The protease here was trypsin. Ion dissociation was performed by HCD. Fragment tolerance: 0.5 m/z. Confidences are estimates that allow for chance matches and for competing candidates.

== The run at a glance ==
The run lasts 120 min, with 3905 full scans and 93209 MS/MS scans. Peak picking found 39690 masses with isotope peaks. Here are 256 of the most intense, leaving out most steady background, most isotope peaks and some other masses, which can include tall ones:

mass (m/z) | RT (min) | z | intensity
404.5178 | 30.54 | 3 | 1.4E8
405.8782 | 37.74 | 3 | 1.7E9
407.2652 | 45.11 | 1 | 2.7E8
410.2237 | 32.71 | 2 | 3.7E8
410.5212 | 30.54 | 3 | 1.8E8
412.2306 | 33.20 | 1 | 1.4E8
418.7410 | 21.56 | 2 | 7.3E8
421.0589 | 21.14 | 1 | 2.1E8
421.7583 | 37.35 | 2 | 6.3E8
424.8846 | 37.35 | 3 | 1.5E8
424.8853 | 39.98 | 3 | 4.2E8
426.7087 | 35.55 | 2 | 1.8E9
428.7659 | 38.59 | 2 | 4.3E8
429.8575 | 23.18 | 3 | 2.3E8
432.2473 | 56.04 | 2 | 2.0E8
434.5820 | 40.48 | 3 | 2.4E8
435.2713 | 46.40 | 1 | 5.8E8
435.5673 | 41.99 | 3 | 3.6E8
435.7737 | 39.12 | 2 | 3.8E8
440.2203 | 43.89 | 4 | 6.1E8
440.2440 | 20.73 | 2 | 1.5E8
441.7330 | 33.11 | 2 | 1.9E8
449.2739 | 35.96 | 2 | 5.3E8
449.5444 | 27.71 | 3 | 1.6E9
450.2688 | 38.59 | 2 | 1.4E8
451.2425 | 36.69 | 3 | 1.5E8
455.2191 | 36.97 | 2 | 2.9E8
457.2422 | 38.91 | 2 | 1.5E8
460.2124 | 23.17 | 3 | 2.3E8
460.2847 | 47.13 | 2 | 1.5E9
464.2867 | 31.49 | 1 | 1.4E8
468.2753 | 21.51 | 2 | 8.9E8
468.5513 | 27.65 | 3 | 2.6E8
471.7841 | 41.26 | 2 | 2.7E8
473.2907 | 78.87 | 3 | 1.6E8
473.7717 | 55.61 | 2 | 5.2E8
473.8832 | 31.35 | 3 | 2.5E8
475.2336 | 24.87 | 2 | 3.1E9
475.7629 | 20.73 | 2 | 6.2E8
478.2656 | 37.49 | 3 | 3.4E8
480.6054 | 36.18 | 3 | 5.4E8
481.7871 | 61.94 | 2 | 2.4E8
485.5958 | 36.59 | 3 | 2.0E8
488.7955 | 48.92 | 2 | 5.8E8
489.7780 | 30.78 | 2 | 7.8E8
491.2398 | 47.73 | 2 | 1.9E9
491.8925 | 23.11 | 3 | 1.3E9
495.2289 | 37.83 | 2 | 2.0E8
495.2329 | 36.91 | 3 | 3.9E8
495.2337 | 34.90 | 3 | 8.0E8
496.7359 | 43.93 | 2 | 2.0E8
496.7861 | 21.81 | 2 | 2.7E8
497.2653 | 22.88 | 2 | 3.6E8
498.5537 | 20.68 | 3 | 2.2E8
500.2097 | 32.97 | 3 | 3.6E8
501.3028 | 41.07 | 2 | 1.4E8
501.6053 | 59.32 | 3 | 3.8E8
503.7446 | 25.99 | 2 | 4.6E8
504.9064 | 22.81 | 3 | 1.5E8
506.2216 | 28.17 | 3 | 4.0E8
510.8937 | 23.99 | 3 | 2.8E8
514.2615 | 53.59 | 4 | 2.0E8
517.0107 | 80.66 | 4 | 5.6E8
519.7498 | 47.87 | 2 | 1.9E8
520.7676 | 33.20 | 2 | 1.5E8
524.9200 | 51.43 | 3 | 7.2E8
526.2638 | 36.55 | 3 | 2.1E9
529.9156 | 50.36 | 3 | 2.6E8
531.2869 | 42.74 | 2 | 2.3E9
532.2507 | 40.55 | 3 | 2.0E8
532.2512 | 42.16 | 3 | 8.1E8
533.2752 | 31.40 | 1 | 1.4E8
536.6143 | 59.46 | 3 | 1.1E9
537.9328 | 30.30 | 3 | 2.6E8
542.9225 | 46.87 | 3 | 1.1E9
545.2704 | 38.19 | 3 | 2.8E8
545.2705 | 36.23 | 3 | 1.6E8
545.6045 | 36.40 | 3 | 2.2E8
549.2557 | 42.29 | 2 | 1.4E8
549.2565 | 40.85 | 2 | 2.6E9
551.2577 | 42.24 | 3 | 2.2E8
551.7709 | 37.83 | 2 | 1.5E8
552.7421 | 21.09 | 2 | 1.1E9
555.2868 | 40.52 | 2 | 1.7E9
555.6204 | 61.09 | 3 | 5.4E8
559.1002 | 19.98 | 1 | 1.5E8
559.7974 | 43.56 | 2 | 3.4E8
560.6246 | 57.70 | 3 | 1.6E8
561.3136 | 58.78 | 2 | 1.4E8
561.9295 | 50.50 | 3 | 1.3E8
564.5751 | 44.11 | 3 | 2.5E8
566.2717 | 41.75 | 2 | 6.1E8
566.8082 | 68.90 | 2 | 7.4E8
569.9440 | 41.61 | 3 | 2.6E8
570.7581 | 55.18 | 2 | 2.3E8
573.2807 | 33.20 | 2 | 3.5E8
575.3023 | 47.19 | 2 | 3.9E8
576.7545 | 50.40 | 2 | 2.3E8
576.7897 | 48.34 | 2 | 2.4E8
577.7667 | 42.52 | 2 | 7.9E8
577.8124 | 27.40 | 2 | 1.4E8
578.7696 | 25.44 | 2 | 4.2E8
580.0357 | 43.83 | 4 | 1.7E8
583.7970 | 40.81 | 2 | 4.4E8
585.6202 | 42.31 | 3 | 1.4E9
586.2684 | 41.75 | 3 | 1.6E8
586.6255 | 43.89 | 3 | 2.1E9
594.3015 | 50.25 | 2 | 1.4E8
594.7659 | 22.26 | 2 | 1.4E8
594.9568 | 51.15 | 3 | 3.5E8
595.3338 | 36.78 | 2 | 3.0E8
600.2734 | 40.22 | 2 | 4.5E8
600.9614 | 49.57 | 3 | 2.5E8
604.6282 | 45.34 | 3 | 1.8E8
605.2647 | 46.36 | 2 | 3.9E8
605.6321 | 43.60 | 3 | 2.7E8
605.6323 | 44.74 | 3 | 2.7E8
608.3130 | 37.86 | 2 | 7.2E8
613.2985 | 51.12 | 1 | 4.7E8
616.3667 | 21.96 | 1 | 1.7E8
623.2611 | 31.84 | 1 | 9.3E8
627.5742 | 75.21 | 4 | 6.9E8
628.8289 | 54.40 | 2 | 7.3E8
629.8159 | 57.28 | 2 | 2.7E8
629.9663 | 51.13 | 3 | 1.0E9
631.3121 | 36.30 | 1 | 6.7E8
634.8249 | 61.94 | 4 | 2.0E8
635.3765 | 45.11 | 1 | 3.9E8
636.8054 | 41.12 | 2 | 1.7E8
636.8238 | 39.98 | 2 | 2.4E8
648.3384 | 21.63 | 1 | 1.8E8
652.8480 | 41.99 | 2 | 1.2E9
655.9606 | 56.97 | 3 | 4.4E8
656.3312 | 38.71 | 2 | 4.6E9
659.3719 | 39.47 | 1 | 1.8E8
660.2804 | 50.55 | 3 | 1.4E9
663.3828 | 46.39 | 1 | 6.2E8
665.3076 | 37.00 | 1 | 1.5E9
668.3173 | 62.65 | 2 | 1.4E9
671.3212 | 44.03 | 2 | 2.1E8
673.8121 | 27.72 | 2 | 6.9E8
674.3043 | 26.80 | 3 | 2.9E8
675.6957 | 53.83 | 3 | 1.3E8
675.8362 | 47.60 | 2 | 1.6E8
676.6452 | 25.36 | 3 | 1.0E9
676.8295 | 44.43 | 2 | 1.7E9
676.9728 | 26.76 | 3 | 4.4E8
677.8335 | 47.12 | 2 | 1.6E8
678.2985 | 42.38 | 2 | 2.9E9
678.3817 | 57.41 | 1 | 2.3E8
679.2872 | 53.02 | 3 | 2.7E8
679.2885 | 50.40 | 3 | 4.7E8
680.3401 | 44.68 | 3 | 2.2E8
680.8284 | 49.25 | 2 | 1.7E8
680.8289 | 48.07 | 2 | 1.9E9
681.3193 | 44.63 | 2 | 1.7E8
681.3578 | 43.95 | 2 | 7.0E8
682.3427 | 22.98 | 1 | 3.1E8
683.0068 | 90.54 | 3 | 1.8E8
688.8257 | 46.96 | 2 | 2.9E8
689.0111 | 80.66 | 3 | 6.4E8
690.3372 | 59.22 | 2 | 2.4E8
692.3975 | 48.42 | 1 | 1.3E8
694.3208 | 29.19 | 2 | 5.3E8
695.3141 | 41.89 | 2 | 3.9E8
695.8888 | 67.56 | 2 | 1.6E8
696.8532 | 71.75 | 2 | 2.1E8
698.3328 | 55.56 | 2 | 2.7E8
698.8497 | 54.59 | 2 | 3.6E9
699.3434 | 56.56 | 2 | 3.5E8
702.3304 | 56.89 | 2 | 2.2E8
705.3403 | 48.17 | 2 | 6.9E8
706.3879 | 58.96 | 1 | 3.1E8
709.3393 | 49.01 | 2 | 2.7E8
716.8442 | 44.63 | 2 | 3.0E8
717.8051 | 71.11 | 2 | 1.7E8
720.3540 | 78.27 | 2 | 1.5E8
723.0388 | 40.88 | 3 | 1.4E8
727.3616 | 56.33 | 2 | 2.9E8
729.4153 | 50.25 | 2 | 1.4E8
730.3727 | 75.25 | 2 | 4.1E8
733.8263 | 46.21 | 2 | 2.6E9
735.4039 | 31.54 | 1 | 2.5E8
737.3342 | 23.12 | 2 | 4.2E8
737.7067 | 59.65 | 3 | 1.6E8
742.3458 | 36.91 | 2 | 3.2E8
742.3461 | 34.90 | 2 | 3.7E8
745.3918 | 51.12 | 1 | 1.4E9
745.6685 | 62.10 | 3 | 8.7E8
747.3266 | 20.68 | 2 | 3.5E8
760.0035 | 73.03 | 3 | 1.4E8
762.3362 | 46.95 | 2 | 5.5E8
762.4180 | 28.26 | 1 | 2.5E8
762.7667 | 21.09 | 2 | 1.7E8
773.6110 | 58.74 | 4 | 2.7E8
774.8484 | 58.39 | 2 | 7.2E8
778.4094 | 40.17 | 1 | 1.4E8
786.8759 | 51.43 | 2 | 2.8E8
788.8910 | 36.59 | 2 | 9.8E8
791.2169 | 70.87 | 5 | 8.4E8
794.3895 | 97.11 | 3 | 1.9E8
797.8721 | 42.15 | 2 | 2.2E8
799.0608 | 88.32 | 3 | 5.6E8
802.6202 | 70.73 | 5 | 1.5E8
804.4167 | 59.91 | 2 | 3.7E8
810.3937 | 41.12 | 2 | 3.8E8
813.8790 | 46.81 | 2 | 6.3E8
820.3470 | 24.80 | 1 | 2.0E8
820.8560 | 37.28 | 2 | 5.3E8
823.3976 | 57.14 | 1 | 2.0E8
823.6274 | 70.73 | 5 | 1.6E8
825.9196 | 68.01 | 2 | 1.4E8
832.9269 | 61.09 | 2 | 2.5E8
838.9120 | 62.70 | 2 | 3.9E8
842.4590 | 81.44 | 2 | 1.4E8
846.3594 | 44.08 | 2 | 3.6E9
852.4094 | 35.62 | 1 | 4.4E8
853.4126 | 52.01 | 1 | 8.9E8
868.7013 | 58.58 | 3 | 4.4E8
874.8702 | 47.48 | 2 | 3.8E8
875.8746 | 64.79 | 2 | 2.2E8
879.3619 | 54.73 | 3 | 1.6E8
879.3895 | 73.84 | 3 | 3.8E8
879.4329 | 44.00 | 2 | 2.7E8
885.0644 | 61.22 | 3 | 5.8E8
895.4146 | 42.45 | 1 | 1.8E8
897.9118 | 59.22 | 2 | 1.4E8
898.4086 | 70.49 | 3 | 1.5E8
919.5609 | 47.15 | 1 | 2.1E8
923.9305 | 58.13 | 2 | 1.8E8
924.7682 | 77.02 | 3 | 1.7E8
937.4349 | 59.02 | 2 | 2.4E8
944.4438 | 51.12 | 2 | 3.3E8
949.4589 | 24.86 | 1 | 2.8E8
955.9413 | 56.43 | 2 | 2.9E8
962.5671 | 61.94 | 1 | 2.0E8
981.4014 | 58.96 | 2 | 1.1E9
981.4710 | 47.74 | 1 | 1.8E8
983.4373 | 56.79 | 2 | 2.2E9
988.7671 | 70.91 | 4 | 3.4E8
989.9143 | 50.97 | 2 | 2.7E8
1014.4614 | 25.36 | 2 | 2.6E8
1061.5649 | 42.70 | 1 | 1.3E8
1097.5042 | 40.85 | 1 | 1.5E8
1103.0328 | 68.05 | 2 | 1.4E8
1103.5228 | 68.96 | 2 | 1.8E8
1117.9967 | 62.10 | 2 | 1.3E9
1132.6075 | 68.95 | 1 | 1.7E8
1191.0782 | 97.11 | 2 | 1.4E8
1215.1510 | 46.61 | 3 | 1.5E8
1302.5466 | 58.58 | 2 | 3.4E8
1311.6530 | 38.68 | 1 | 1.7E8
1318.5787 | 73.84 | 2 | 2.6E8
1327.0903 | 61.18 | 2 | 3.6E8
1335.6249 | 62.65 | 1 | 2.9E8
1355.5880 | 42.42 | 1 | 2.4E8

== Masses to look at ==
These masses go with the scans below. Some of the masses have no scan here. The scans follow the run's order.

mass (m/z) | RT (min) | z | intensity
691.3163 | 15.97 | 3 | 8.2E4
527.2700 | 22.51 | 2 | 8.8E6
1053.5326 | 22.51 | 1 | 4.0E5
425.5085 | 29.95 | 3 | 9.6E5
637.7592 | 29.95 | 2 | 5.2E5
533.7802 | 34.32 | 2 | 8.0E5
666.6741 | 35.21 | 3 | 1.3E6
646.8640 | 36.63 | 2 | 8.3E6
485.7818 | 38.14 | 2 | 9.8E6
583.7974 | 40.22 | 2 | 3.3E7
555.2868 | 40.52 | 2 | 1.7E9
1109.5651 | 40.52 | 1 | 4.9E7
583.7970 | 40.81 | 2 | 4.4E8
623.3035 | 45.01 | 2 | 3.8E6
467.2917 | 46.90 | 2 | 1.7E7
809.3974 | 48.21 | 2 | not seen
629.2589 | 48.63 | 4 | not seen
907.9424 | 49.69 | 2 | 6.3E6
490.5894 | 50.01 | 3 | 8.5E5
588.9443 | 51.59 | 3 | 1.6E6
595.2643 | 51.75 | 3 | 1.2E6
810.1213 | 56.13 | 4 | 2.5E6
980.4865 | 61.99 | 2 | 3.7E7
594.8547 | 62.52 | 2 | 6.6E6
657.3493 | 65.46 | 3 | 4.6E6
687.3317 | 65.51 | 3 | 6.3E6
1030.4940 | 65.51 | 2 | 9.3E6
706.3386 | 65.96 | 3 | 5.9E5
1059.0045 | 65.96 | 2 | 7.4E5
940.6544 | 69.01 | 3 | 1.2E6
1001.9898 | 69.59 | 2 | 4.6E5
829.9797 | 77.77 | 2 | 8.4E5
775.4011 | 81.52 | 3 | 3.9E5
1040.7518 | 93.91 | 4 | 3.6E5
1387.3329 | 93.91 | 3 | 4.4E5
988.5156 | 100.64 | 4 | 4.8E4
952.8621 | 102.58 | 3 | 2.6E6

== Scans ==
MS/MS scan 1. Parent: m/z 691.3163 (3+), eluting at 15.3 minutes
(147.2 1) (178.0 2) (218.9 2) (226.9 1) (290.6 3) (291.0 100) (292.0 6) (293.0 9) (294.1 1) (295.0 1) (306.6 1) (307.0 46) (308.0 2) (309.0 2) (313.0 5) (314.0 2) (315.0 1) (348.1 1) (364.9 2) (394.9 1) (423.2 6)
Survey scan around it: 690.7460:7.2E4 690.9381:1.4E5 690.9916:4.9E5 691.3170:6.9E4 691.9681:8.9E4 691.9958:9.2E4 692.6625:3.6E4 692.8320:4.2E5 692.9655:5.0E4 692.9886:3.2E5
Marked peaks: no ion series assigned
Proposed peptides: no reliable match

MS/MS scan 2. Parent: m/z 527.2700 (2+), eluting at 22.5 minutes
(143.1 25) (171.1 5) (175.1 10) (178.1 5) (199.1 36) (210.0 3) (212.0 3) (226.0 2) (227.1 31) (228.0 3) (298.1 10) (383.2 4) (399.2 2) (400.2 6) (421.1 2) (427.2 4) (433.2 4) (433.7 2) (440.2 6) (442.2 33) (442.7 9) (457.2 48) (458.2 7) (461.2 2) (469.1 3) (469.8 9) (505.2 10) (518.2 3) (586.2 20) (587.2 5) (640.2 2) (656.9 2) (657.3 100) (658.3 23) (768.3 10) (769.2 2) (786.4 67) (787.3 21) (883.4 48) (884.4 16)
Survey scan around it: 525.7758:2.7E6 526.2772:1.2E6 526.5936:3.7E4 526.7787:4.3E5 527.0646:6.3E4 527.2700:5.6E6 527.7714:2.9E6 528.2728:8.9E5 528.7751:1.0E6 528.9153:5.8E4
Marked peaks: {"a2": 143.1, "b2": 171.1, "y1": 175.1, "y3-NH3": 383.2, "y3": 400.2, "y8-H2O++": 433.2, "y8++": 442.2, "y4": 457.2, "y4 iso1": 458.2, "y5": 586.2, "y5 iso1": 587.2, "y6": 657.3, "y6 iso1": 658.3, "y7-H2O": 768.3, "y7": 786.4, "y7 iso1": 787.3, "y8": 883.4, "y8 iso1": 884.4}
Proposed peptides:
- AVPEAEGPQR (99%)

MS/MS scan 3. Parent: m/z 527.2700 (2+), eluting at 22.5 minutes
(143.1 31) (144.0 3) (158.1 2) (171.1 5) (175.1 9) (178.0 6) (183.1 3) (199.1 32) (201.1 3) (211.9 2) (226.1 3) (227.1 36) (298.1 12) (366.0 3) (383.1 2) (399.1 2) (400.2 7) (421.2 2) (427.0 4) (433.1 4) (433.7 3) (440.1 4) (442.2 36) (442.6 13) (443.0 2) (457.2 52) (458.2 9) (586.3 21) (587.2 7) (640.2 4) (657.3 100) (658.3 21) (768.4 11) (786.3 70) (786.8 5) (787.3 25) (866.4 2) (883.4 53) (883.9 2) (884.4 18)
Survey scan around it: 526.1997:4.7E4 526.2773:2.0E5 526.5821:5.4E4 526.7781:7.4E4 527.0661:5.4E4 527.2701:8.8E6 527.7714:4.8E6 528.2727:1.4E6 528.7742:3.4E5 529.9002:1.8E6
Same precursor as scan 2 and at about the same time. Recurring here: scan 2's y1, y3, y4, y5, y6, y7, y8 and y8++.
Marked peaks: {"a2": 143.1, "y1-NH3": 158.1, "b2": 171.1, "y1": 175.1, "y3": 400.2, "y8++": 442.2, "y4": 457.2, "y4 iso1": 458.2, "y5": 586.3, "y5 iso1": 587.2, "y6-NH3": 640.2, "y6": 657.3, "y6 iso1": 658.3, "y7-H2O": 768.4, "y7": 786.3, "y8-NH3": 866.4, "y8": 883.4}
Proposed peptides:
- AVPEAEGPQR (99%)

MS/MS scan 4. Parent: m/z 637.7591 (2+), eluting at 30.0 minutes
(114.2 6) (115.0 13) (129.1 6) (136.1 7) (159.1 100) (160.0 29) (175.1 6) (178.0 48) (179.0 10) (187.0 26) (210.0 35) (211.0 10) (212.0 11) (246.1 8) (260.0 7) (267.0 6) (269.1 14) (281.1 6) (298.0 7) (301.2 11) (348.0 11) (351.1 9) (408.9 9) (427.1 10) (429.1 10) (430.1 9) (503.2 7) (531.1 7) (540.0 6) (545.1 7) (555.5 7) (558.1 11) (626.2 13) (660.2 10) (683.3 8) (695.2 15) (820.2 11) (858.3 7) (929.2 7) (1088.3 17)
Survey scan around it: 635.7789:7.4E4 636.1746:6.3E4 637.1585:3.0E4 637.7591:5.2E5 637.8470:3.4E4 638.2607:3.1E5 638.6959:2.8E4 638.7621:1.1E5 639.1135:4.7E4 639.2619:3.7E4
Marked peaks: {"y1-H2O": 114.2, "y1-NH3": 115.0, "Imm-Y": 136.1, "a2": 159.1, "b2": 187.0, "y2": 269.1, "y5++": 348.0, "y3": 429.1, "y4-H2O": 540.0, "y8++": 545.1, "y4": 558.1, "y5": 695.2, "y6": 858.3, "y8": 1088.3}
Proposed peptides:
- SVDDYHEC[Carbamidomethyl]HL (99%)

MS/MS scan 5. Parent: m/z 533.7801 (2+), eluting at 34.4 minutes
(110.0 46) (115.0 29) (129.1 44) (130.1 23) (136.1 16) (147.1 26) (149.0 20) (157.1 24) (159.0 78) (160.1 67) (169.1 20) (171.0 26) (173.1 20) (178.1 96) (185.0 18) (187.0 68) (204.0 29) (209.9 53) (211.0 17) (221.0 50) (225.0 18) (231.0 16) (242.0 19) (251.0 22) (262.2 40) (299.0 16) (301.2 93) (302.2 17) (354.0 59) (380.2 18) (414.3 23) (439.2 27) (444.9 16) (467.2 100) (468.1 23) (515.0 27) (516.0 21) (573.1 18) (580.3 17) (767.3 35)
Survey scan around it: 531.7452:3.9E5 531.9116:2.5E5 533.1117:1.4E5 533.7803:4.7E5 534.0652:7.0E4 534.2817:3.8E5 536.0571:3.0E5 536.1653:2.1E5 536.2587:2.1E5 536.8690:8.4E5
Marked peaks: {"Imm-H": 110.0, "y1-H2O": 129.1, "y1": 147.1, "a2": 159.0, "b2": 187.0, "y2": 204.0, "y3": 301.2, "y4": 414.3, "y7": 767.3}
Proposed peptides:
- DALSEHLPGK (99%)

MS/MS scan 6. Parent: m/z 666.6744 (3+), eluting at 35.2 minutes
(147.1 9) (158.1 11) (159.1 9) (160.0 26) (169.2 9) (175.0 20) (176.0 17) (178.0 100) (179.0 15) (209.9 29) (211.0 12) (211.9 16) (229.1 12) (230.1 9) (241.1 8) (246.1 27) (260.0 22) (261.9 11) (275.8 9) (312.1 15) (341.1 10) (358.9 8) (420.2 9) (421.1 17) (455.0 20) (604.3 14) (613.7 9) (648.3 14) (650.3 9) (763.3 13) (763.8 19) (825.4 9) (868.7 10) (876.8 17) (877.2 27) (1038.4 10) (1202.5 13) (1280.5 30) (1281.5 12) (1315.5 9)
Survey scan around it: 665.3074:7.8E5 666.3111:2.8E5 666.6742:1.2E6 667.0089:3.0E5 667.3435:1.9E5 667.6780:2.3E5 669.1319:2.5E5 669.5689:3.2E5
Marked peaks: {"y1": 147.1, "b3-H2O++": 178.0, "y2-NH3": 229.1, "b2-NH3": 241.1, "y2": 246.1, "y5": 604.3, "y13++": 763.8, "b15++": 877.2, "y10": 1202.5, "y11": 1315.5}
Proposed peptides:
- KENTPLLNC[Carbamidomethyl]ARPDQDVK (90%)

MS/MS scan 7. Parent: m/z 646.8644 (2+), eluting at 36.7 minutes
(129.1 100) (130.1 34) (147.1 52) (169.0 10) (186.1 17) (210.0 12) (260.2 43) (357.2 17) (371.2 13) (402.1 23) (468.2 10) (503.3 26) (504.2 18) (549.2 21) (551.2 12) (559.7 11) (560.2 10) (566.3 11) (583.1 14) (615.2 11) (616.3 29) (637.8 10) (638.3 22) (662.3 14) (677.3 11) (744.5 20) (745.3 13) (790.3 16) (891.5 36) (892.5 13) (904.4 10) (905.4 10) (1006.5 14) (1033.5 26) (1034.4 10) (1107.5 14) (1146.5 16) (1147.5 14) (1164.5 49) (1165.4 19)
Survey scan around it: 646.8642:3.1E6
Marked peaks: {"y1-H2O": 129.1, "y1": 147.1, "b2-NH3": 169.0, "b2": 186.1, "y2": 260.2, "y3-H2O": 371.2, "b4": 402.1, "y4": 503.3, "b5": 549.2, "y5": 616.3, "prec-H2O++": 637.8, "b6": 677.3, "y6": 744.5, "b7": 790.3, "y7": 891.5, "y7 iso1": 892.5, "b8": 904.4, "y8": 1006.5, "b9": 1033.5, "b9 iso1": 1034.4, "y9": 1107.5, "b10": 1146.5, "y10": 1164.5, "y10 iso1": 1165.4}
Proposed peptides:
- KGTDFKLNELK (99%)

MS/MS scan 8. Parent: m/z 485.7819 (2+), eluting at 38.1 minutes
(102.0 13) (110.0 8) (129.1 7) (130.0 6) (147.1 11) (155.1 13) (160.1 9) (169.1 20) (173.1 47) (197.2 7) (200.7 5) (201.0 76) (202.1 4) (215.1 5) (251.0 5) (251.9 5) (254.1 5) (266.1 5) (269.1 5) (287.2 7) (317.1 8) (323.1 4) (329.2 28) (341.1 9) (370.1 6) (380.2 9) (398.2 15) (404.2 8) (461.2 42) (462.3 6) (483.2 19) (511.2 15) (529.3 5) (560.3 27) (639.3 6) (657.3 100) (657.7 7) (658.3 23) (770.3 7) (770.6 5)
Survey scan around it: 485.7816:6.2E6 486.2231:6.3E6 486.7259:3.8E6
Marked peaks: {"y1-H2O": 129.1, "y1": 147.1, "a2": 173.1, "b2": 201.0, "y3": 317.1, "y7++": 329.2, "y4": 404.2, "y5": 461.2, "y5 iso1": 462.3, "y6": 560.3, "y7-H2O": 639.3, "y7": 657.3}
Proposed peptides:
- AEIPVGSGIK (99%)

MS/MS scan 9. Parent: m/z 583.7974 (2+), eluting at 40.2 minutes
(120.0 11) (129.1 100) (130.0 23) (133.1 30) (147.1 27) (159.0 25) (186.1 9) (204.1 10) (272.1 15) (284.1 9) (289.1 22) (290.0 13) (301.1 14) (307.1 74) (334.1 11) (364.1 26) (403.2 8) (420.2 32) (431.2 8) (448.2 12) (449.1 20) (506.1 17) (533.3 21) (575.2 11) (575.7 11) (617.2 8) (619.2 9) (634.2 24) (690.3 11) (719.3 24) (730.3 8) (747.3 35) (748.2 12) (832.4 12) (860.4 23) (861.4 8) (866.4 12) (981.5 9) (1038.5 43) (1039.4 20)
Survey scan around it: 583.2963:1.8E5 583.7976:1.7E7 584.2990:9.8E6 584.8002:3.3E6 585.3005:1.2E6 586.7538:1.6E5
Marked peaks: {"Imm-F": 120.0, "y1-H2O": 129.1, "y1": 147.1, "b2": 186.1, "b3-NH3": 284.1, "y2-H2O": 289.1, "b3": 301.1, "y2": 307.1, "y3-NH3": 403.2, "y3": 420.2, "b4-NH3": 431.2, "b4": 448.2, "y4": 533.3, "b5-NH3": 617.2, "b5": 634.2, "y5": 719.3, "b6-NH3": 730.3, "b6": 747.3, "b6 iso1": 748.2, "b7": 860.4, "b7 iso1": 861.4, "y6": 866.4, "y7": 981.5, "y8": 1038.5, "y8 iso1": 1039.4}
Proposed peptides:
- KGDFE[Carbamidomethyl]LLC[Carbamidomethyl]K (90%)

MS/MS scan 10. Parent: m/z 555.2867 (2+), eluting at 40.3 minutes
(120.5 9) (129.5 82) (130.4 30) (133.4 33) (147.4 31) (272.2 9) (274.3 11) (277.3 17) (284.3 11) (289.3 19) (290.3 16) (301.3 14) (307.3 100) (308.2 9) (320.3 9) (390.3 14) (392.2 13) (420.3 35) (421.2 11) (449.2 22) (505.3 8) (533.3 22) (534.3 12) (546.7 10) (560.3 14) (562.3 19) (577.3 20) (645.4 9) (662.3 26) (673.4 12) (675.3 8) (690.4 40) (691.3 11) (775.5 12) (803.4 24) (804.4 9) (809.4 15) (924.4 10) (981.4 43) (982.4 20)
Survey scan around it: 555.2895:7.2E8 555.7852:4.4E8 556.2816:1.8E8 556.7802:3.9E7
Against scan 9, the neutral mass is about 57.02 Da lighter. Recurring here: scan 9's b3, y2, y3 and y4. Moved by the same mass: scan 9's b5 to 577.3, b6 to 690.4, b7 to 803.4, y5 to 662.3, y6 to 809.4.
Marked peaks: {"b3-NH3": 284.3, "b5++ or y2-H2O": 289.3, "b3": 301.3, "y2": 307.3, "y3": 420.3, "y3 iso1": 421.2, "y4": 533.3, "b5-NH3": 560.3, "b5": 577.3, "y5-NH3": 645.4, "y5": 662.3, "b6-NH3": 673.4, "b6": 690.4, "b6 iso1": 691.3, "a7": 775.5, "b7": 803.4, "b7 iso1": 804.4, "y6": 809.4, "y7": 924.4, "y8": 981.4, "y8 iso1": 982.4}
Proposed peptides:
- KGDFELLC[Carbamidomethyl]K (99%)

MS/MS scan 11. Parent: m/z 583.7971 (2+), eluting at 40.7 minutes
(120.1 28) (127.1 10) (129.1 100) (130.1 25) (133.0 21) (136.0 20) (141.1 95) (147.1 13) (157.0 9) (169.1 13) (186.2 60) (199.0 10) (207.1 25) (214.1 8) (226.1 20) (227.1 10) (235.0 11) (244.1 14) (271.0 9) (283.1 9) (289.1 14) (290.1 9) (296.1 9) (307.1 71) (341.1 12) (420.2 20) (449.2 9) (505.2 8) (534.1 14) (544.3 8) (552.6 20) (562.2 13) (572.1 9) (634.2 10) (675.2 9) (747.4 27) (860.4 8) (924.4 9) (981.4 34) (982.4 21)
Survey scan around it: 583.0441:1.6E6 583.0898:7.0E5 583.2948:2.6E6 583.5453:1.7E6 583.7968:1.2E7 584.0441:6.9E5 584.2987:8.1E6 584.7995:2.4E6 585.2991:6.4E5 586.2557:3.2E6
Marked peaks: {"Imm-F": 120.1, "y1-H2O": 129.1, "y1": 147.1, "b2-NH3": 226.1, "y2-H2O": 289.1, "y2": 307.1, "b3-NH3": 341.1, "y3": 420.2, "b4": 505.2, "b5": 634.2, "b6": 747.4, "b7": 860.4, "y7": 924.4, "y8": 981.4, "y8 iso1": 982.4}
Proposed peptides:
- K[Carbamidomethyl]GDFELLC[Carbamidomethyl]K (40%)
- [Carbamidomethyl]-KGDFELLC[Carbamidomethyl]K (35%)

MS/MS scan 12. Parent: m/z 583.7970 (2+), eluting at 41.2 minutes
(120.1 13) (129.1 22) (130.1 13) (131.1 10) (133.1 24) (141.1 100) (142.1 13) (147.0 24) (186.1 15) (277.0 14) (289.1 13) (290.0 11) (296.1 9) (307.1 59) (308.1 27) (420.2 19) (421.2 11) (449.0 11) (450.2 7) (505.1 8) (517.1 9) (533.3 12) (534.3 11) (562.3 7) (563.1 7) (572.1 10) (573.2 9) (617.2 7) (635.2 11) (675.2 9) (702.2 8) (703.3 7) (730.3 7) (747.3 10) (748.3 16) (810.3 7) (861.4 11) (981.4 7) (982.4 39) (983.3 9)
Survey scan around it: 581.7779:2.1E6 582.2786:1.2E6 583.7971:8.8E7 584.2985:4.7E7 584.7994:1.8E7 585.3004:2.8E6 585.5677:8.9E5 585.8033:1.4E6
Marked peaks: {"Imm-F": 120.1, "y1-H2O": 129.1, "y1": 147.0, "b1": 186.1, "y2-H2O": 289.1, "y2": 307.1, "y3": 420.2, "b4": 505.1, "y4": 533.3, "b5-NH3": 617.2, "b6-NH3": 730.3, "b6": 747.3, "y8": 981.4}
Proposed peptides:
- [Carbamidomethyl]-KGDFELLC[Carbamidomethyl]K (25%)
- KGD[Carbamidomethyl]FELLC[Carbamidomethyl]K (20%)
- K[Carbamidomethyl]GDFELLC[Carbamidomethyl]K (20%)
- KGDFE[Carbamidomethyl]LLC[Carbamidomethyl]K (5%)

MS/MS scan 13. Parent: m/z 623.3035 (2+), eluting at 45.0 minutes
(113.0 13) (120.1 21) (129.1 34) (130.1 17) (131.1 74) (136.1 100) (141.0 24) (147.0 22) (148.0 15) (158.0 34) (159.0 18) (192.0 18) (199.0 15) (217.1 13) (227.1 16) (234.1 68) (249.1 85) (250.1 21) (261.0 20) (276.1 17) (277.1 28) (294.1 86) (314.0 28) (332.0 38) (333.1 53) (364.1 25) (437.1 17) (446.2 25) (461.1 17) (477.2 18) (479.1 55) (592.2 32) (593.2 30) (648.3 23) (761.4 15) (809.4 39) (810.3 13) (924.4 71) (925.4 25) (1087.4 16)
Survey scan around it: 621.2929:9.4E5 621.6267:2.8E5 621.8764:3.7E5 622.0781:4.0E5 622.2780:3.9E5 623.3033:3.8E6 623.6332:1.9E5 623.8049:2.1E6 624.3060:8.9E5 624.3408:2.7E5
Marked peaks: {"Imm-F": 120.1, "y1-H2O": 129.1, "a1": 131.1, "Imm-Y": 136.1, "y1": 147.0, "b1": 159.0, "y2-NH3": 217.1, "y2": 234.1, "a2": 294.1, "y3": 333.1, "b3": 437.1, "y4": 446.2, "y7": 809.4, "y7 iso1": 810.3, "y8": 924.4, "y8 iso1": 925.4, "y9": 1087.4}
Proposed peptides:
- [Carbamidomethyl]-TYDSEFLVSK (85%)

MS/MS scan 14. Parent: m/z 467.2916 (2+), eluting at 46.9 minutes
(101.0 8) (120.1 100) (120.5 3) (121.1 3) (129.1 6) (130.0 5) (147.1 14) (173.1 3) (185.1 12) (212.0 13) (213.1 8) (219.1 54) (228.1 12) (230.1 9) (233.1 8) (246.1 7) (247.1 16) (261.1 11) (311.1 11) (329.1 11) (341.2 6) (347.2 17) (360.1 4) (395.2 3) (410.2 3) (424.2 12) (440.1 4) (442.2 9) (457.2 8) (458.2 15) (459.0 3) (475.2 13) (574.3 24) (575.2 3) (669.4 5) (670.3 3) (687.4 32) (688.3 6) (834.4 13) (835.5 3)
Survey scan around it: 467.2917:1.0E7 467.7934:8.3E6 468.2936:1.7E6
Marked peaks: {"Imm-F": 120.1, "y1-H2O": 129.1, "y1": 147.1, "a2": 219.1, "y2-H2O": 228.1, "y2": 246.1, "b2": 247.1, "y3-H2O": 329.1, "y3": 347.2, "b3": 360.1, "y4-H2O": 457.2, "y4": 475.2, "y5": 574.3, "y5 iso1": 575.2, "y6-H2O": 669.4, "y6": 687.4, "b6": 688.3, "y7": 834.4, "y7 iso1": 835.5}
Proposed peptides:
- VFLVQTVK (99%)

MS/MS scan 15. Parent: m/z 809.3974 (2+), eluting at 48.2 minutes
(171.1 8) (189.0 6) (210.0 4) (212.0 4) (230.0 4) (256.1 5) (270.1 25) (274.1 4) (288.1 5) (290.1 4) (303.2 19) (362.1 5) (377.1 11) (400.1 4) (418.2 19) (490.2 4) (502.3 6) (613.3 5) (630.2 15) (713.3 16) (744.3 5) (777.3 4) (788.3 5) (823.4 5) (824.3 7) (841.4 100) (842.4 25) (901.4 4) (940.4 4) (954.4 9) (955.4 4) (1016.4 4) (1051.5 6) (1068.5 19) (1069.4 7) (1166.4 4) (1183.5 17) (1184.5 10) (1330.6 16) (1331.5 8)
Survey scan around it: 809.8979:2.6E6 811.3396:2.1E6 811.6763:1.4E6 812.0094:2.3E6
Marked peaks: {"b2-H2O": 171.1, "b2": 189.0, "b3-H2O": 270.1, "b3": 288.1, "y2": 303.2, "y3-H2O": 400.1, "y3": 418.2, "y5-NH3": 613.3, "y5": 630.2, "y6": 744.3, "b7": 777.3, "y7-H2O": 823.4, "y7-NH3": 824.3, "y7": 841.4, "y7 iso1": 842.4, "y8": 954.4, "y8 iso1": 955.4, "y9-NH3": 1051.5, "y9": 1068.5, "y9 iso1": 1069.4, "y10-NH3": 1166.4, "y10": 1183.5, "y10 iso1": 1184.5, "y11": 1330.6, "y11 iso1": 1331.5}
Proposed peptides:
- STVFDNLPNPDDRK (99%)

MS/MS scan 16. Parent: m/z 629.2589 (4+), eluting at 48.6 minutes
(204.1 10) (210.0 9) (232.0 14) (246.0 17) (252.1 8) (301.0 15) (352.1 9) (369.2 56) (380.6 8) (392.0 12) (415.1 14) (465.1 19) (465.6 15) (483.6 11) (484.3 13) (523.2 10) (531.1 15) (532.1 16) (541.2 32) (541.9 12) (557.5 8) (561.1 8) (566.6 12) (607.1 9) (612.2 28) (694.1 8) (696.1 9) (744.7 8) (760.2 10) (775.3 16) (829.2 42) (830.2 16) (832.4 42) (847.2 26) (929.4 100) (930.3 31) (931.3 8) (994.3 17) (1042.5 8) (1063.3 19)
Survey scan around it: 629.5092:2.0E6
Marked peaks: {"y3-NH3 or b6++": 352.1, "y3": 369.2, "b7++": 380.6, "y9++": 465.1, "y5-H2O": 523.2, "b4": 531.1, "y5": 541.2, "y6": 612.2, "b7": 760.2, "y7": 775.3, "b8-H2O": 829.2, "b8-H2O iso1": 830.2, "y8": 832.4, "b8": 847.2, "y9": 929.4, "y9 iso1": 930.3, "b9": 994.3, "y10": 1042.5, "b10-H2O": 1063.3}
Proposed peptides:
- C[Pyro-carbamidomethyl]IHHGDGSFSC[Carbamidomethyl]AC[Carbamidomethyl]LPGYAGDGHR (65%)

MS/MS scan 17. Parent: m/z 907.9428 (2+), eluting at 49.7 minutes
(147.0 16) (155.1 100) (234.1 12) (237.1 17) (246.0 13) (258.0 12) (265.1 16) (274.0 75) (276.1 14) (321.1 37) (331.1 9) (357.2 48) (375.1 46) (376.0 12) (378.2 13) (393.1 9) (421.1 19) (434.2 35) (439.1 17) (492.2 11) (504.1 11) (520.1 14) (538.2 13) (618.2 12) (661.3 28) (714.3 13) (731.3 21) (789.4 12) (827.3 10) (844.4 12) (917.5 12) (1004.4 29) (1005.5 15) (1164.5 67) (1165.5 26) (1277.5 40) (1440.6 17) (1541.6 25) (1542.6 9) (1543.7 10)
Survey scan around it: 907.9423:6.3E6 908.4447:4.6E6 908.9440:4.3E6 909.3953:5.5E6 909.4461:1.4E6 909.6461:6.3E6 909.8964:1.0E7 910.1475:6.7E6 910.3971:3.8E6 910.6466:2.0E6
Marked peaks: {"y1": 147.0, "y2": 234.1, "a2": 246.0, "b2": 274.0, "y3": 321.1, "b3-H2O": 357.2, "b3": 375.1, "b3 iso1": 376.0, "y4": 434.2, "b4-H2O": 520.1, "b4": 538.2, "y6": 661.3, "y7": 789.4, "y8": 917.5, "y9": 1004.4, "y9 iso1": 1005.5, "y10": 1164.5, "y10 iso1": 1165.5, "y11": 1277.5, "y12": 1440.6, "y13": 1541.6, "y13 iso1": 1542.6}
Proposed peptides:
- [Carbamyl]-VMTYIC[Carbamidomethyl]SQQNILSSK (80%)

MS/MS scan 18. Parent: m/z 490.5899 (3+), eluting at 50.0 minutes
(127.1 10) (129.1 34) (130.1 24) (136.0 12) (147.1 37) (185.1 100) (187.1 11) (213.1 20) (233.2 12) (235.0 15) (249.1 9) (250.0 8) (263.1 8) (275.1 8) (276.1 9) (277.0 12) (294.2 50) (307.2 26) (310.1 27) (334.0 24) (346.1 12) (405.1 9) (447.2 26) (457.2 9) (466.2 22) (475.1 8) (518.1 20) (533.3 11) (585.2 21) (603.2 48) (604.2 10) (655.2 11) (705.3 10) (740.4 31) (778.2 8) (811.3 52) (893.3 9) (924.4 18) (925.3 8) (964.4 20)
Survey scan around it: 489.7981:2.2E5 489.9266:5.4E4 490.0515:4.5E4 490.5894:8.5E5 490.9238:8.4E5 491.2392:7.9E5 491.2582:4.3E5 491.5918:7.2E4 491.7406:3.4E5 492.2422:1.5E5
Marked peaks: {"y1-H2O": 129.1, "y1": 147.1, "a2": 185.1, "b2": 213.1, "y2-H2O": 276.1, "y2-NH3": 277.0, "y2": 294.2, "y4": 466.2, "y5": 603.2, "y5 iso1": 604.2, "y6": 740.4, "y7": 811.3, "y8": 924.4, "y8 iso1": 925.3}
Proposed peptides:
- LVADFIAHHGDFK (99%)

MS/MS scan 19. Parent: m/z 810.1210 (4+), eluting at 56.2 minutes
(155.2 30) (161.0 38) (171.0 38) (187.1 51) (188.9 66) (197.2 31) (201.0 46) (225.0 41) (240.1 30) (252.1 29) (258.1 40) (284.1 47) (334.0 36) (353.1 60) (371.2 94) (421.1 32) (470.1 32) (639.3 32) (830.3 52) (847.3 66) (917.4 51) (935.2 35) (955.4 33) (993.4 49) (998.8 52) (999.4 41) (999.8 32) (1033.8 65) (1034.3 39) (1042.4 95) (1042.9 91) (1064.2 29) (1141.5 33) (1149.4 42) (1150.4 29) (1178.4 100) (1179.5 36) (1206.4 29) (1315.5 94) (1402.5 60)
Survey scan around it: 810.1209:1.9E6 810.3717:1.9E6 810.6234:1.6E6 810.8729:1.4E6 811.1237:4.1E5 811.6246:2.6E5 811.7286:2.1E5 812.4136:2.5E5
Marked peaks: {"a2": 161.0, "b2-H2O": 171.0, "b2": 188.9, "y2": 284.1, "y3": 371.2, "b4-H2O": 421.1, "y4": 470.1, "b6": 639.3, "y7": 830.3, "y14++": 847.3, "y16++": 955.4, "y8": 993.4, "y17++": 998.8, "y18++": 1042.4, "y9": 1064.2, "y20++": 1149.4, "y10": 1178.4, "y10 iso1": 1179.5, "y21++": 1206.4, "y11": 1315.5, "y12": 1402.5}
Proposed peptides:
- STYSLSSTLTLSSSEYQSHNAYAC[Carbamidomethyl]EVSHK (99%)

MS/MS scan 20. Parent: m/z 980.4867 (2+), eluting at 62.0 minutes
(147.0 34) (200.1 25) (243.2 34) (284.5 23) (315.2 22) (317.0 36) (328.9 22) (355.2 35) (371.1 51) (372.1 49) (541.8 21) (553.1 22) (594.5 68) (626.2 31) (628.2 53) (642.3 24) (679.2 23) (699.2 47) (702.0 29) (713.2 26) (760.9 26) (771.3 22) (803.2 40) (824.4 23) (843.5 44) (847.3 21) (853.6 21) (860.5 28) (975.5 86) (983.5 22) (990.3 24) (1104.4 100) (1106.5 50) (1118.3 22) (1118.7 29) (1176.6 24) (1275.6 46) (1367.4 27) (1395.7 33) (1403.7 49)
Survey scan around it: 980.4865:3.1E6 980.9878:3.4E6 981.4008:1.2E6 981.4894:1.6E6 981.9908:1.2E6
Marked peaks: {"y1": 147.0, "y2-H2O": 200.1, "y3": 317.0, "b4": 371.1, "y11++": 553.1, "y10": 975.5, "y11": 1104.4, "y14": 1403.7}
Proposed peptides:
- GAIEWEGIESGSVEQAVAK (90%)

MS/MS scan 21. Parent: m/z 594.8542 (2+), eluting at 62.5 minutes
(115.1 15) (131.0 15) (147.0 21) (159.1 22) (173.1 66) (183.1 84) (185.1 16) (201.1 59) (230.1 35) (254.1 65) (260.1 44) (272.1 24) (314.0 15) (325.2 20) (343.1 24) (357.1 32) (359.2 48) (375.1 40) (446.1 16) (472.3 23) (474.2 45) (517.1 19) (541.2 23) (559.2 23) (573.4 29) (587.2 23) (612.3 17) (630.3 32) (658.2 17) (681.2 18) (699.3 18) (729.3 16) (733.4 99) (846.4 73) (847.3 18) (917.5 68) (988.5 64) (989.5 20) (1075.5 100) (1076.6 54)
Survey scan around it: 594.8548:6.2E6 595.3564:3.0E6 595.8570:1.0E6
Marked peaks: {"y1": 147.0, "a2": 173.1, "b2-H2O": 183.1, "b2": 201.1, "b3-H2O": 254.1, "y2": 260.1, "b3": 272.1, "b4-H2O": 325.2, "b4": 343.1, "y3": 359.2, "y4": 472.3, "y5": 573.4, "b7-H2O": 699.3, "y6": 733.4, "y7": 846.4, "y7 iso1": 847.3, "y8": 917.5, "y9": 988.5, "y9 iso1": 989.5, "y10": 1075.5, "y10 iso1": 1076.6}
Proposed peptides:
- ISAALC[Carbamidomethyl]TLVLK (99%)

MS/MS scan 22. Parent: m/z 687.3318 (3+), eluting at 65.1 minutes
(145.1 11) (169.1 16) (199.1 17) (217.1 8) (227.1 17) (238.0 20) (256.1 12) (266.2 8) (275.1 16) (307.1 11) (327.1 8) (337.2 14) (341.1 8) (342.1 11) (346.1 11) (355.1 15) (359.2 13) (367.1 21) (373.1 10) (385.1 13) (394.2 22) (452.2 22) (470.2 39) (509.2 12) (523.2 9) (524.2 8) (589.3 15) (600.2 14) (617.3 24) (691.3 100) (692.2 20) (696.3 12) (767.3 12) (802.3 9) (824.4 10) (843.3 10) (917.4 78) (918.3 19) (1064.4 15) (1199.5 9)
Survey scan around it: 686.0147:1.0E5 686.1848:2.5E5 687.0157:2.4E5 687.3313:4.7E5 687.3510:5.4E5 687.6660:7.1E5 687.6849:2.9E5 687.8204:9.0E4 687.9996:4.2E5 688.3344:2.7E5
Marked peaks: {"a2": 145.1, "y2": 307.1, "b4": 341.1, "y6++": 346.1, "y3": 394.2, "b6-H2O": 509.2, "y4": 523.2, "y6": 691.3, "y6 iso1": 692.2, "y13++": 767.3, "y7-H2O": 802.3, "y8": 917.4, "y8 iso1": 918.3, "y9": 1064.4}
Proposed peptides:
- TAPASVPPFQFPEPAESC[Carbamidomethyl]K (90%)

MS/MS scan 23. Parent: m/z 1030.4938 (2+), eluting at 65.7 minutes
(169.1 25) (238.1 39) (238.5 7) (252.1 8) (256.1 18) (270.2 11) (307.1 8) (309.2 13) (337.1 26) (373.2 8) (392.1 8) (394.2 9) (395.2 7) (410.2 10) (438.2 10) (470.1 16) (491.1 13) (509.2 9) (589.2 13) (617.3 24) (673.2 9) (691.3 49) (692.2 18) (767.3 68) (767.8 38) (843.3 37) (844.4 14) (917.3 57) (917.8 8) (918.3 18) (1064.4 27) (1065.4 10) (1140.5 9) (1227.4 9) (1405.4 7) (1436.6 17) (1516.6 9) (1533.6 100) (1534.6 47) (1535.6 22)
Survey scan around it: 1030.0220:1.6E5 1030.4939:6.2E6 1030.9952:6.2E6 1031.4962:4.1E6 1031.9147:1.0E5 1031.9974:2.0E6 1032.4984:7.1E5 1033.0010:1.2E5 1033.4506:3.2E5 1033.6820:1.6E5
The same neutral mass as scan 22, in a different charge state. The peaks in common include that scan's y2, y3, y6, y8, y9 and y13++.
Marked peaks: {"b3-H2O": 252.1, "b3": 270.2, "y2": 307.1, "y3": 394.2, "b5-H2O": 410.2, "b6-H2O": 509.2, "y6-H2O": 673.2, "y6": 691.3, "y6 iso1": 692.2, "y13++": 767.3, "y8": 917.3, "y9": 1064.4, "y9 iso1": 1065.4, "y12": 1436.6, "y13-NH3": 1516.6, "y13": 1533.6, "y13 iso1": 1534.6}
Proposed peptides:
- TAPASVPPFQFPEPAESC[Carbamidomethyl]K (90%)

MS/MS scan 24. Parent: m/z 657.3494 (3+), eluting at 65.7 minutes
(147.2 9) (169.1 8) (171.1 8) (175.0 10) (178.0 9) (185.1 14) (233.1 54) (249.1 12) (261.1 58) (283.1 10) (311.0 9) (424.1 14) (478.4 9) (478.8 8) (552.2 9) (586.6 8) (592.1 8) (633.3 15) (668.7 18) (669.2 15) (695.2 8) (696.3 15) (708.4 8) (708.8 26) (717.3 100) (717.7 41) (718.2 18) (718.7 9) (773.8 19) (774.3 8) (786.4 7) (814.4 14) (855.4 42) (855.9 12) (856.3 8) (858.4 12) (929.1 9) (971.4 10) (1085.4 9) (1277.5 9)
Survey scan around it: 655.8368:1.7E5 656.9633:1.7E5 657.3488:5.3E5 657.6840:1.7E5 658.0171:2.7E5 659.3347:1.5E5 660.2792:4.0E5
Marked peaks: {"y1": 175.0, "a2": 233.1, "b2": 261.1, "b3": 424.1, "y12+++": 478.8, "y9++": 552.2, "y10++": 633.3, "y11++": 668.7, "y12-H2O++": 708.4, "y12++": 717.3, "y13++": 773.8, "y14++": 855.9, "y15++": 929.1, "y8-NH3": 971.4}
Proposed peptides:
- IFYLPAYNC[Carbamidomethyl]TLRPVSR (99%)

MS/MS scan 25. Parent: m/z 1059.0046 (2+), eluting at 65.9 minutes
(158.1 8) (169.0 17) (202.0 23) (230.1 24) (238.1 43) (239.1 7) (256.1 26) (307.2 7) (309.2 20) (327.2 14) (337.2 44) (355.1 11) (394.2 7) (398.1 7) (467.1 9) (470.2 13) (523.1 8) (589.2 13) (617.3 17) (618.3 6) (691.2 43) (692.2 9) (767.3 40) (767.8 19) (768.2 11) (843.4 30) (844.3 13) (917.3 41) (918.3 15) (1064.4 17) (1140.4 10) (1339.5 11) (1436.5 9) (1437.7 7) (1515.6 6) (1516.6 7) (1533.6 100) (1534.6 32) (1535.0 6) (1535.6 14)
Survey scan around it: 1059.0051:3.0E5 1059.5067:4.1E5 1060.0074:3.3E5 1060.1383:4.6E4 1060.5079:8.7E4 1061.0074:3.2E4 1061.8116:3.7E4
Compared with scan 22, the neutral mass is about 57.02 Da heavier. The peaks in common include that scan's y2, y3, y4, y6, y8, y9 and y13++. Moved by the same mass: that scan's b4 to 398.1.
Marked peaks: {"a2": 202.0, "b2": 230.1, "y2": 307.2, "b3-H2O": 309.2, "b3": 327.2, "y3": 394.2, "b4": 398.1, "b5-H2O": 467.1, "y4": 523.1, "y6": 691.2, "y6 iso1": 692.2, "y13++": 767.3, "y8": 917.3, "y8 iso1": 918.3, "y9": 1064.4, "y11": 1339.5, "y12": 1436.5, "y12 iso1": 1437.7, "y13-H2O": 1515.6, "y13-NH3": 1516.6, "y13": 1533.6, "y13 iso1": 1534.6}
Proposed peptides:
- [Carbamidomethyl]-TAPASVPPFQFPEPAESC[Carbamidomethyl]K (70%)

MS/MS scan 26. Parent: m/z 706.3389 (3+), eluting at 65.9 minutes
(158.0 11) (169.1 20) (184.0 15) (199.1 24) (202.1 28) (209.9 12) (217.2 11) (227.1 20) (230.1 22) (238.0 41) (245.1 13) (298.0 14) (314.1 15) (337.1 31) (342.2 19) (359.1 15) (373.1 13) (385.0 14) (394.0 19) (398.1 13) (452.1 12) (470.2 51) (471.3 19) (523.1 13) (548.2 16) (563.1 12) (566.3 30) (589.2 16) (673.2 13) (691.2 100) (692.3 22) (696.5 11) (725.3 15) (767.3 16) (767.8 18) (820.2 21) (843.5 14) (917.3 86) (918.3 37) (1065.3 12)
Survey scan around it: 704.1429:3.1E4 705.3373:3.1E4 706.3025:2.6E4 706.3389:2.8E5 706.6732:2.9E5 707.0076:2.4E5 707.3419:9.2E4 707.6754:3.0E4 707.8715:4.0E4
Relative to scan 22, the neutral mass is about 57.02 Da heavier. Shared peaks include scan 22's y3, y4, y6, y8 and y13++. Moved by the same mass: that scan's b4 to 398.1.
Marked peaks: {"a2": 202.1, "b2": 230.1, "y3": 394.0, "b4": 398.1, "y4": 523.1, "b6-H2O": 566.3, "y6-H2O": 673.2, "y6": 691.2, "y6 iso1": 692.3, "y13++": 767.8, "y7": 820.2, "y8": 917.3, "y8 iso1": 918.3}
Proposed peptides:
- [Carbamidomethyl]-TAPASVPPFQFPEPAESC[Carbamidomethyl]K (70%)

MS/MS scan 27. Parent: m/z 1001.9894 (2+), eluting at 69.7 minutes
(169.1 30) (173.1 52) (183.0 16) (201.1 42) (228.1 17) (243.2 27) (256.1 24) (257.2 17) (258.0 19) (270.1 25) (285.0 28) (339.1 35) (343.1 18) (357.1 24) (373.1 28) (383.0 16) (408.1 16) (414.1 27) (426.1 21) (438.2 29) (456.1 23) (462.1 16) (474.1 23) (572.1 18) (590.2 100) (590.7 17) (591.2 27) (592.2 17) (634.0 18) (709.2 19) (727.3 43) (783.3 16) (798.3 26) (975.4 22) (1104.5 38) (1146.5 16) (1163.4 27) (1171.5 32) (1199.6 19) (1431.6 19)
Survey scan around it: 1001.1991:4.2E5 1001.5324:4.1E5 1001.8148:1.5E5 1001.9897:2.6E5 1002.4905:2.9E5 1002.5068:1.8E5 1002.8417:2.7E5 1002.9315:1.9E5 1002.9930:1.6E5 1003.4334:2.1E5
Marked peaks: {"y2-NH3": 201.1, "b3": 285.0, "b4": 414.1, "a5": 572.1, "y7-NH3": 727.3, "y10": 975.4, "y11": 1104.5, "y12-H2O": 1199.6}
Proposed peptides:
- [Carbamyl]-GAIEWEGIESGSVEQAVAK (35%)

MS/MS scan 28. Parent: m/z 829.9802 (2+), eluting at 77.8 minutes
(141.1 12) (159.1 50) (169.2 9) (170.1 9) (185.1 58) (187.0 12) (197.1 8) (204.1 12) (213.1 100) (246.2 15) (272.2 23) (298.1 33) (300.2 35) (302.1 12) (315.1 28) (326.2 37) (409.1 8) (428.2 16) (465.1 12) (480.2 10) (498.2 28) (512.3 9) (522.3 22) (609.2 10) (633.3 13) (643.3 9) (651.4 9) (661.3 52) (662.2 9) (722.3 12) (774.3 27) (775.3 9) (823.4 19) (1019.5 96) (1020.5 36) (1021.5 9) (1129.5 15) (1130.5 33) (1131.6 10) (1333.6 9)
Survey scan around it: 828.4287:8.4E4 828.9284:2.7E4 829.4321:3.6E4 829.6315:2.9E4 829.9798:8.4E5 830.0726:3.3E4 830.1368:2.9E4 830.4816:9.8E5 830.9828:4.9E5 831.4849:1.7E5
Marked peaks: {"Imm-W": 159.1, "a2": 185.1, "b2": 213.1, "y2": 246.2, "a3": 298.1, "b3": 326.2, "b4": 512.3, "y4": 522.3, "y5-H2O": 633.3, "y5": 651.4, "y6": 722.3, "y7": 823.4, "y9": 1019.5, "y9 iso1": 1020.5, "y10-H2O": 1129.5, "y10-NH3": 1130.5, "y10-NH3 iso1": 1131.6, "y11": 1333.6}
Proposed peptides:
- IVLWQPVTAEYIVK (99%)

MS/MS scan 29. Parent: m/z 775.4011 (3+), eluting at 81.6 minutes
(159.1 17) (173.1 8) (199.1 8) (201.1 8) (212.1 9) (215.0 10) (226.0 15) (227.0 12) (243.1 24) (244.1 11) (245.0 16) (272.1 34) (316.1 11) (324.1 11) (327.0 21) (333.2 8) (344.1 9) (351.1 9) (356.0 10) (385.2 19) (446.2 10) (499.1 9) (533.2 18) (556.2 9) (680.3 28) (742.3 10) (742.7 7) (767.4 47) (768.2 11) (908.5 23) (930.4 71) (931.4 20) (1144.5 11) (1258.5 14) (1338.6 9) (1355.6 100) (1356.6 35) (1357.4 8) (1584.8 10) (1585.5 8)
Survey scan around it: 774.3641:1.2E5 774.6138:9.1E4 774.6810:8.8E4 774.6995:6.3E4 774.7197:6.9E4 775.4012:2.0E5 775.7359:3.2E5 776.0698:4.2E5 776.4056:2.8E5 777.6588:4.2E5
Marked peaks: {"b1": 159.1, "y2-NH3": 245.0, "b2": 272.1, "y3-NH3": 316.1, "y3": 333.2, "b3": 385.2, "y4": 446.2, "b4": 499.1, "y5": 533.2, "y6": 680.3, "y13++": 742.3, "y7": 767.4, "y7 iso1": 768.2, "y8": 930.4, "y8 iso1": 931.4, "y10": 1144.5, "y11": 1258.5, "y12-NH3": 1338.6, "y12": 1355.6, "y12 iso1": 1356.6, "y14": 1584.8}
Proposed peptides:
- [Carbamyl]-DILNQITKPNDVYSFSLASR (90%)

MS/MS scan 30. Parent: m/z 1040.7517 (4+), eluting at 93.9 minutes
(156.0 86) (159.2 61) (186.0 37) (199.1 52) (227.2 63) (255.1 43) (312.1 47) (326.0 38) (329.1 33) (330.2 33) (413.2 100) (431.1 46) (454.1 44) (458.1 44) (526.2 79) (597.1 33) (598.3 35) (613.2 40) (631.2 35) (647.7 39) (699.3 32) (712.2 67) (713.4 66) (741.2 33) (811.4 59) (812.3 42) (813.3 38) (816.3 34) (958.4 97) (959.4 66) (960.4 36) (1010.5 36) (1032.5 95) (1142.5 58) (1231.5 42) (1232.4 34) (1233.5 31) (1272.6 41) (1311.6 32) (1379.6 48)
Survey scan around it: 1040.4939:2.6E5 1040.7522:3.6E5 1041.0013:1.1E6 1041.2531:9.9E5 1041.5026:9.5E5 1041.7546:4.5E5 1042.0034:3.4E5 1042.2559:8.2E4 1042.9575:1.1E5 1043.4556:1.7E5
Marked peaks: {"y1": 156.0, "Imm-W": 159.2, "y2": 255.1, "b3-H2O": 312.1, "b3": 330.2, "b4": 431.1, "b5-H2O": 526.2, "y5": 597.1, "b6-H2O": 613.2, "b6": 631.2, "y6": 712.2, "y7": 811.4, "b8": 816.3, "y8": 958.4, "y8 iso1": 959.4, "y10": 1231.5, "y10 iso1": 1232.4, "y24++": 1379.6}
Proposed peptides:
- DTLTISGKPEVTC[Carbamidomethyl]VVVDVGQDDPEVQFSWFVDNVEVH (90%)

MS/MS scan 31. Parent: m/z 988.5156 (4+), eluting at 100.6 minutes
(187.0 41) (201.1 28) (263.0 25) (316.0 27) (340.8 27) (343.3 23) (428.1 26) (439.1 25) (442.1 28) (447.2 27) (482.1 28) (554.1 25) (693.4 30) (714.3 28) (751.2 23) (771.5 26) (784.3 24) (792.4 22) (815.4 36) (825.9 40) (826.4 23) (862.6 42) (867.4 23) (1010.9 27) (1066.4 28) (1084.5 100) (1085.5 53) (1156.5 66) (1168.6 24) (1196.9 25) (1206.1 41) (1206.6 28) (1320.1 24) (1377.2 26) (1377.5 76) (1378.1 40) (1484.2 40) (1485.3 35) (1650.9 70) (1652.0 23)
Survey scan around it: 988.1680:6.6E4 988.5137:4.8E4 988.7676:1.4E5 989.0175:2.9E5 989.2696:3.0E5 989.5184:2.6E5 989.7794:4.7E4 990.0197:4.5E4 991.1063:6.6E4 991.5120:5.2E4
Marked peaks: no ion series assigned
Proposed peptides: not identified

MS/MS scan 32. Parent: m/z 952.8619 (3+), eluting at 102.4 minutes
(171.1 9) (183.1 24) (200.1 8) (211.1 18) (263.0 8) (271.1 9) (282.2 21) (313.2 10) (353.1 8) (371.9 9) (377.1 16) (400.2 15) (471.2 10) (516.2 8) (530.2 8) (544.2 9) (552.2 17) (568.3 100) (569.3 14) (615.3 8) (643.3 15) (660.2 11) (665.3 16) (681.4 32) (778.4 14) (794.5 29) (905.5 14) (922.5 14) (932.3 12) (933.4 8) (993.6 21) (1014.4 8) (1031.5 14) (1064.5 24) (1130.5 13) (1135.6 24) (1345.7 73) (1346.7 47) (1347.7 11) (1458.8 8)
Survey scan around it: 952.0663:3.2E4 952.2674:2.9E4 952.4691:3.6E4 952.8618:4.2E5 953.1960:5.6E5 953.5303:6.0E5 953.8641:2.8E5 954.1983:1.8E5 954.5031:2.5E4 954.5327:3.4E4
Marked peaks: {"y9++": 516.2, "b6-NH3 or y11++": 615.3, "y5-NH3": 660.2, "y14++": 778.4, "y9-NH3": 1014.4, "y9": 1031.5, "y10": 1130.5}
Proposed peptides:
- N[Deamidated]AATWSILAVLC[Carbamidomethyl]LLVVVAVAIGWVC[Carbamidomethyl]R at M+1 (25%)

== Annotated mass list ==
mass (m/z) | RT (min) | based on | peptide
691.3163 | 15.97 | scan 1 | no label
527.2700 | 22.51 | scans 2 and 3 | AVPEAEGPQR
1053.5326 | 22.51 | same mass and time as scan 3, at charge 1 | AVPEAEGPQR
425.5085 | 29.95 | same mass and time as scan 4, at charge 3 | SVDDYHEC[Carbamidomethyl]HL
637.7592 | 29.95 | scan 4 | SVDDYHEC[Carbamidomethyl]HL
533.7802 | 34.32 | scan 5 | DALSEHLPGK
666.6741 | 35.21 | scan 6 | KENTPLLNC[Carbamidomethyl]ARPDQDVK
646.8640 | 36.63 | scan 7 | KGTDFKLNELK
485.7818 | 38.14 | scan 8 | AEIPVGSGIK
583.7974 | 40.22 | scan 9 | KGDFE[Carbamidomethyl]LLC[Carbamidomethyl]K
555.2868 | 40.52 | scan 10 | KGDFELLC[Carbamidomethyl]K
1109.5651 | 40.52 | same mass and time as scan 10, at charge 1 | KGDFELLC[Carbamidomethyl]K
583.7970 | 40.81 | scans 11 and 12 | K[Carbamidomethyl]GDFELLC[Carbamidomethyl]K (only a guess)
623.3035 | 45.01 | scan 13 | [Carbamidomethyl]-TYDSEFLVSK
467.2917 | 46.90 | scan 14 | VFLVQTVK
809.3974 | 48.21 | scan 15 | STVFDNLPNPDDRK
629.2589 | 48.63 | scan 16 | C[Pyro-carbamidomethyl]IHHGDGSFSC[Carbamidomethyl]AC[Carbamidomethyl]LPGYAGDGHR (uncertain)
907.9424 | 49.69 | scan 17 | [Carbamyl]-VMTYIC[Carbamidomethyl]SQQNILSSK (uncertain)
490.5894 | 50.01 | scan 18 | LVADFIAHHGDFK
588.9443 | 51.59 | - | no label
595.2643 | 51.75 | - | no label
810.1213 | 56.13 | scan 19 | STYSLSSTLTLSSSEYQSHNAYAC[Carbamidomethyl]EVSHK
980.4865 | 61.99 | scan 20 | GAIEWEGIESGSVEQAVAK
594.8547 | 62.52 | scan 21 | ISAALC[Carbamidomethyl]TLVLK
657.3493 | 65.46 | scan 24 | IFYLPAYNC[Carbamidomethyl]TLRPVSR
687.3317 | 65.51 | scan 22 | TAPASVPPFQFPEPAESC[Carbamidomethyl]K
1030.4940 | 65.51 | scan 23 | TAPASVPPFQFPEPAESC[Carbamidomethyl]K
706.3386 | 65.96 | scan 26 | [Carbamidomethyl]-TAPASVPPFQFPEPAESC[Carbamidomethyl]K (uncertain)
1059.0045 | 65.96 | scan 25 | [Carbamidomethyl]-TAPASVPPFQFPEPAESC[Carbamidomethyl]K (uncertain)
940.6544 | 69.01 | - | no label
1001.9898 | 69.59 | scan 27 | [Carbamyl]-GAIEWEGIESGSVEQAVAK (only a guess)
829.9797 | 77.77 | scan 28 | IVLWQPVTAEYIVK
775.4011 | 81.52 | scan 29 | [Carbamyl]-DILNQITKPNDVYSFSLASR
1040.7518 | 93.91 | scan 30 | DTLTISGKPEVTC[Carbamidomethyl]VVVDVGQDDPEVQFSWFVDNVEVH
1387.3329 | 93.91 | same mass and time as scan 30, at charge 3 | DTLTISGKPEVTC[Carbamidomethyl]VVVDVGQDDPEVQFSWFVDNVEVH
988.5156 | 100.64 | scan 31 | no label
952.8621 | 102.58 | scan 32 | N[Deamidated]AATWSILAVLC[Carbamidomethyl]LLVVVAVAIGWVC[Carbamidomethyl]R at M+1 (only a guess)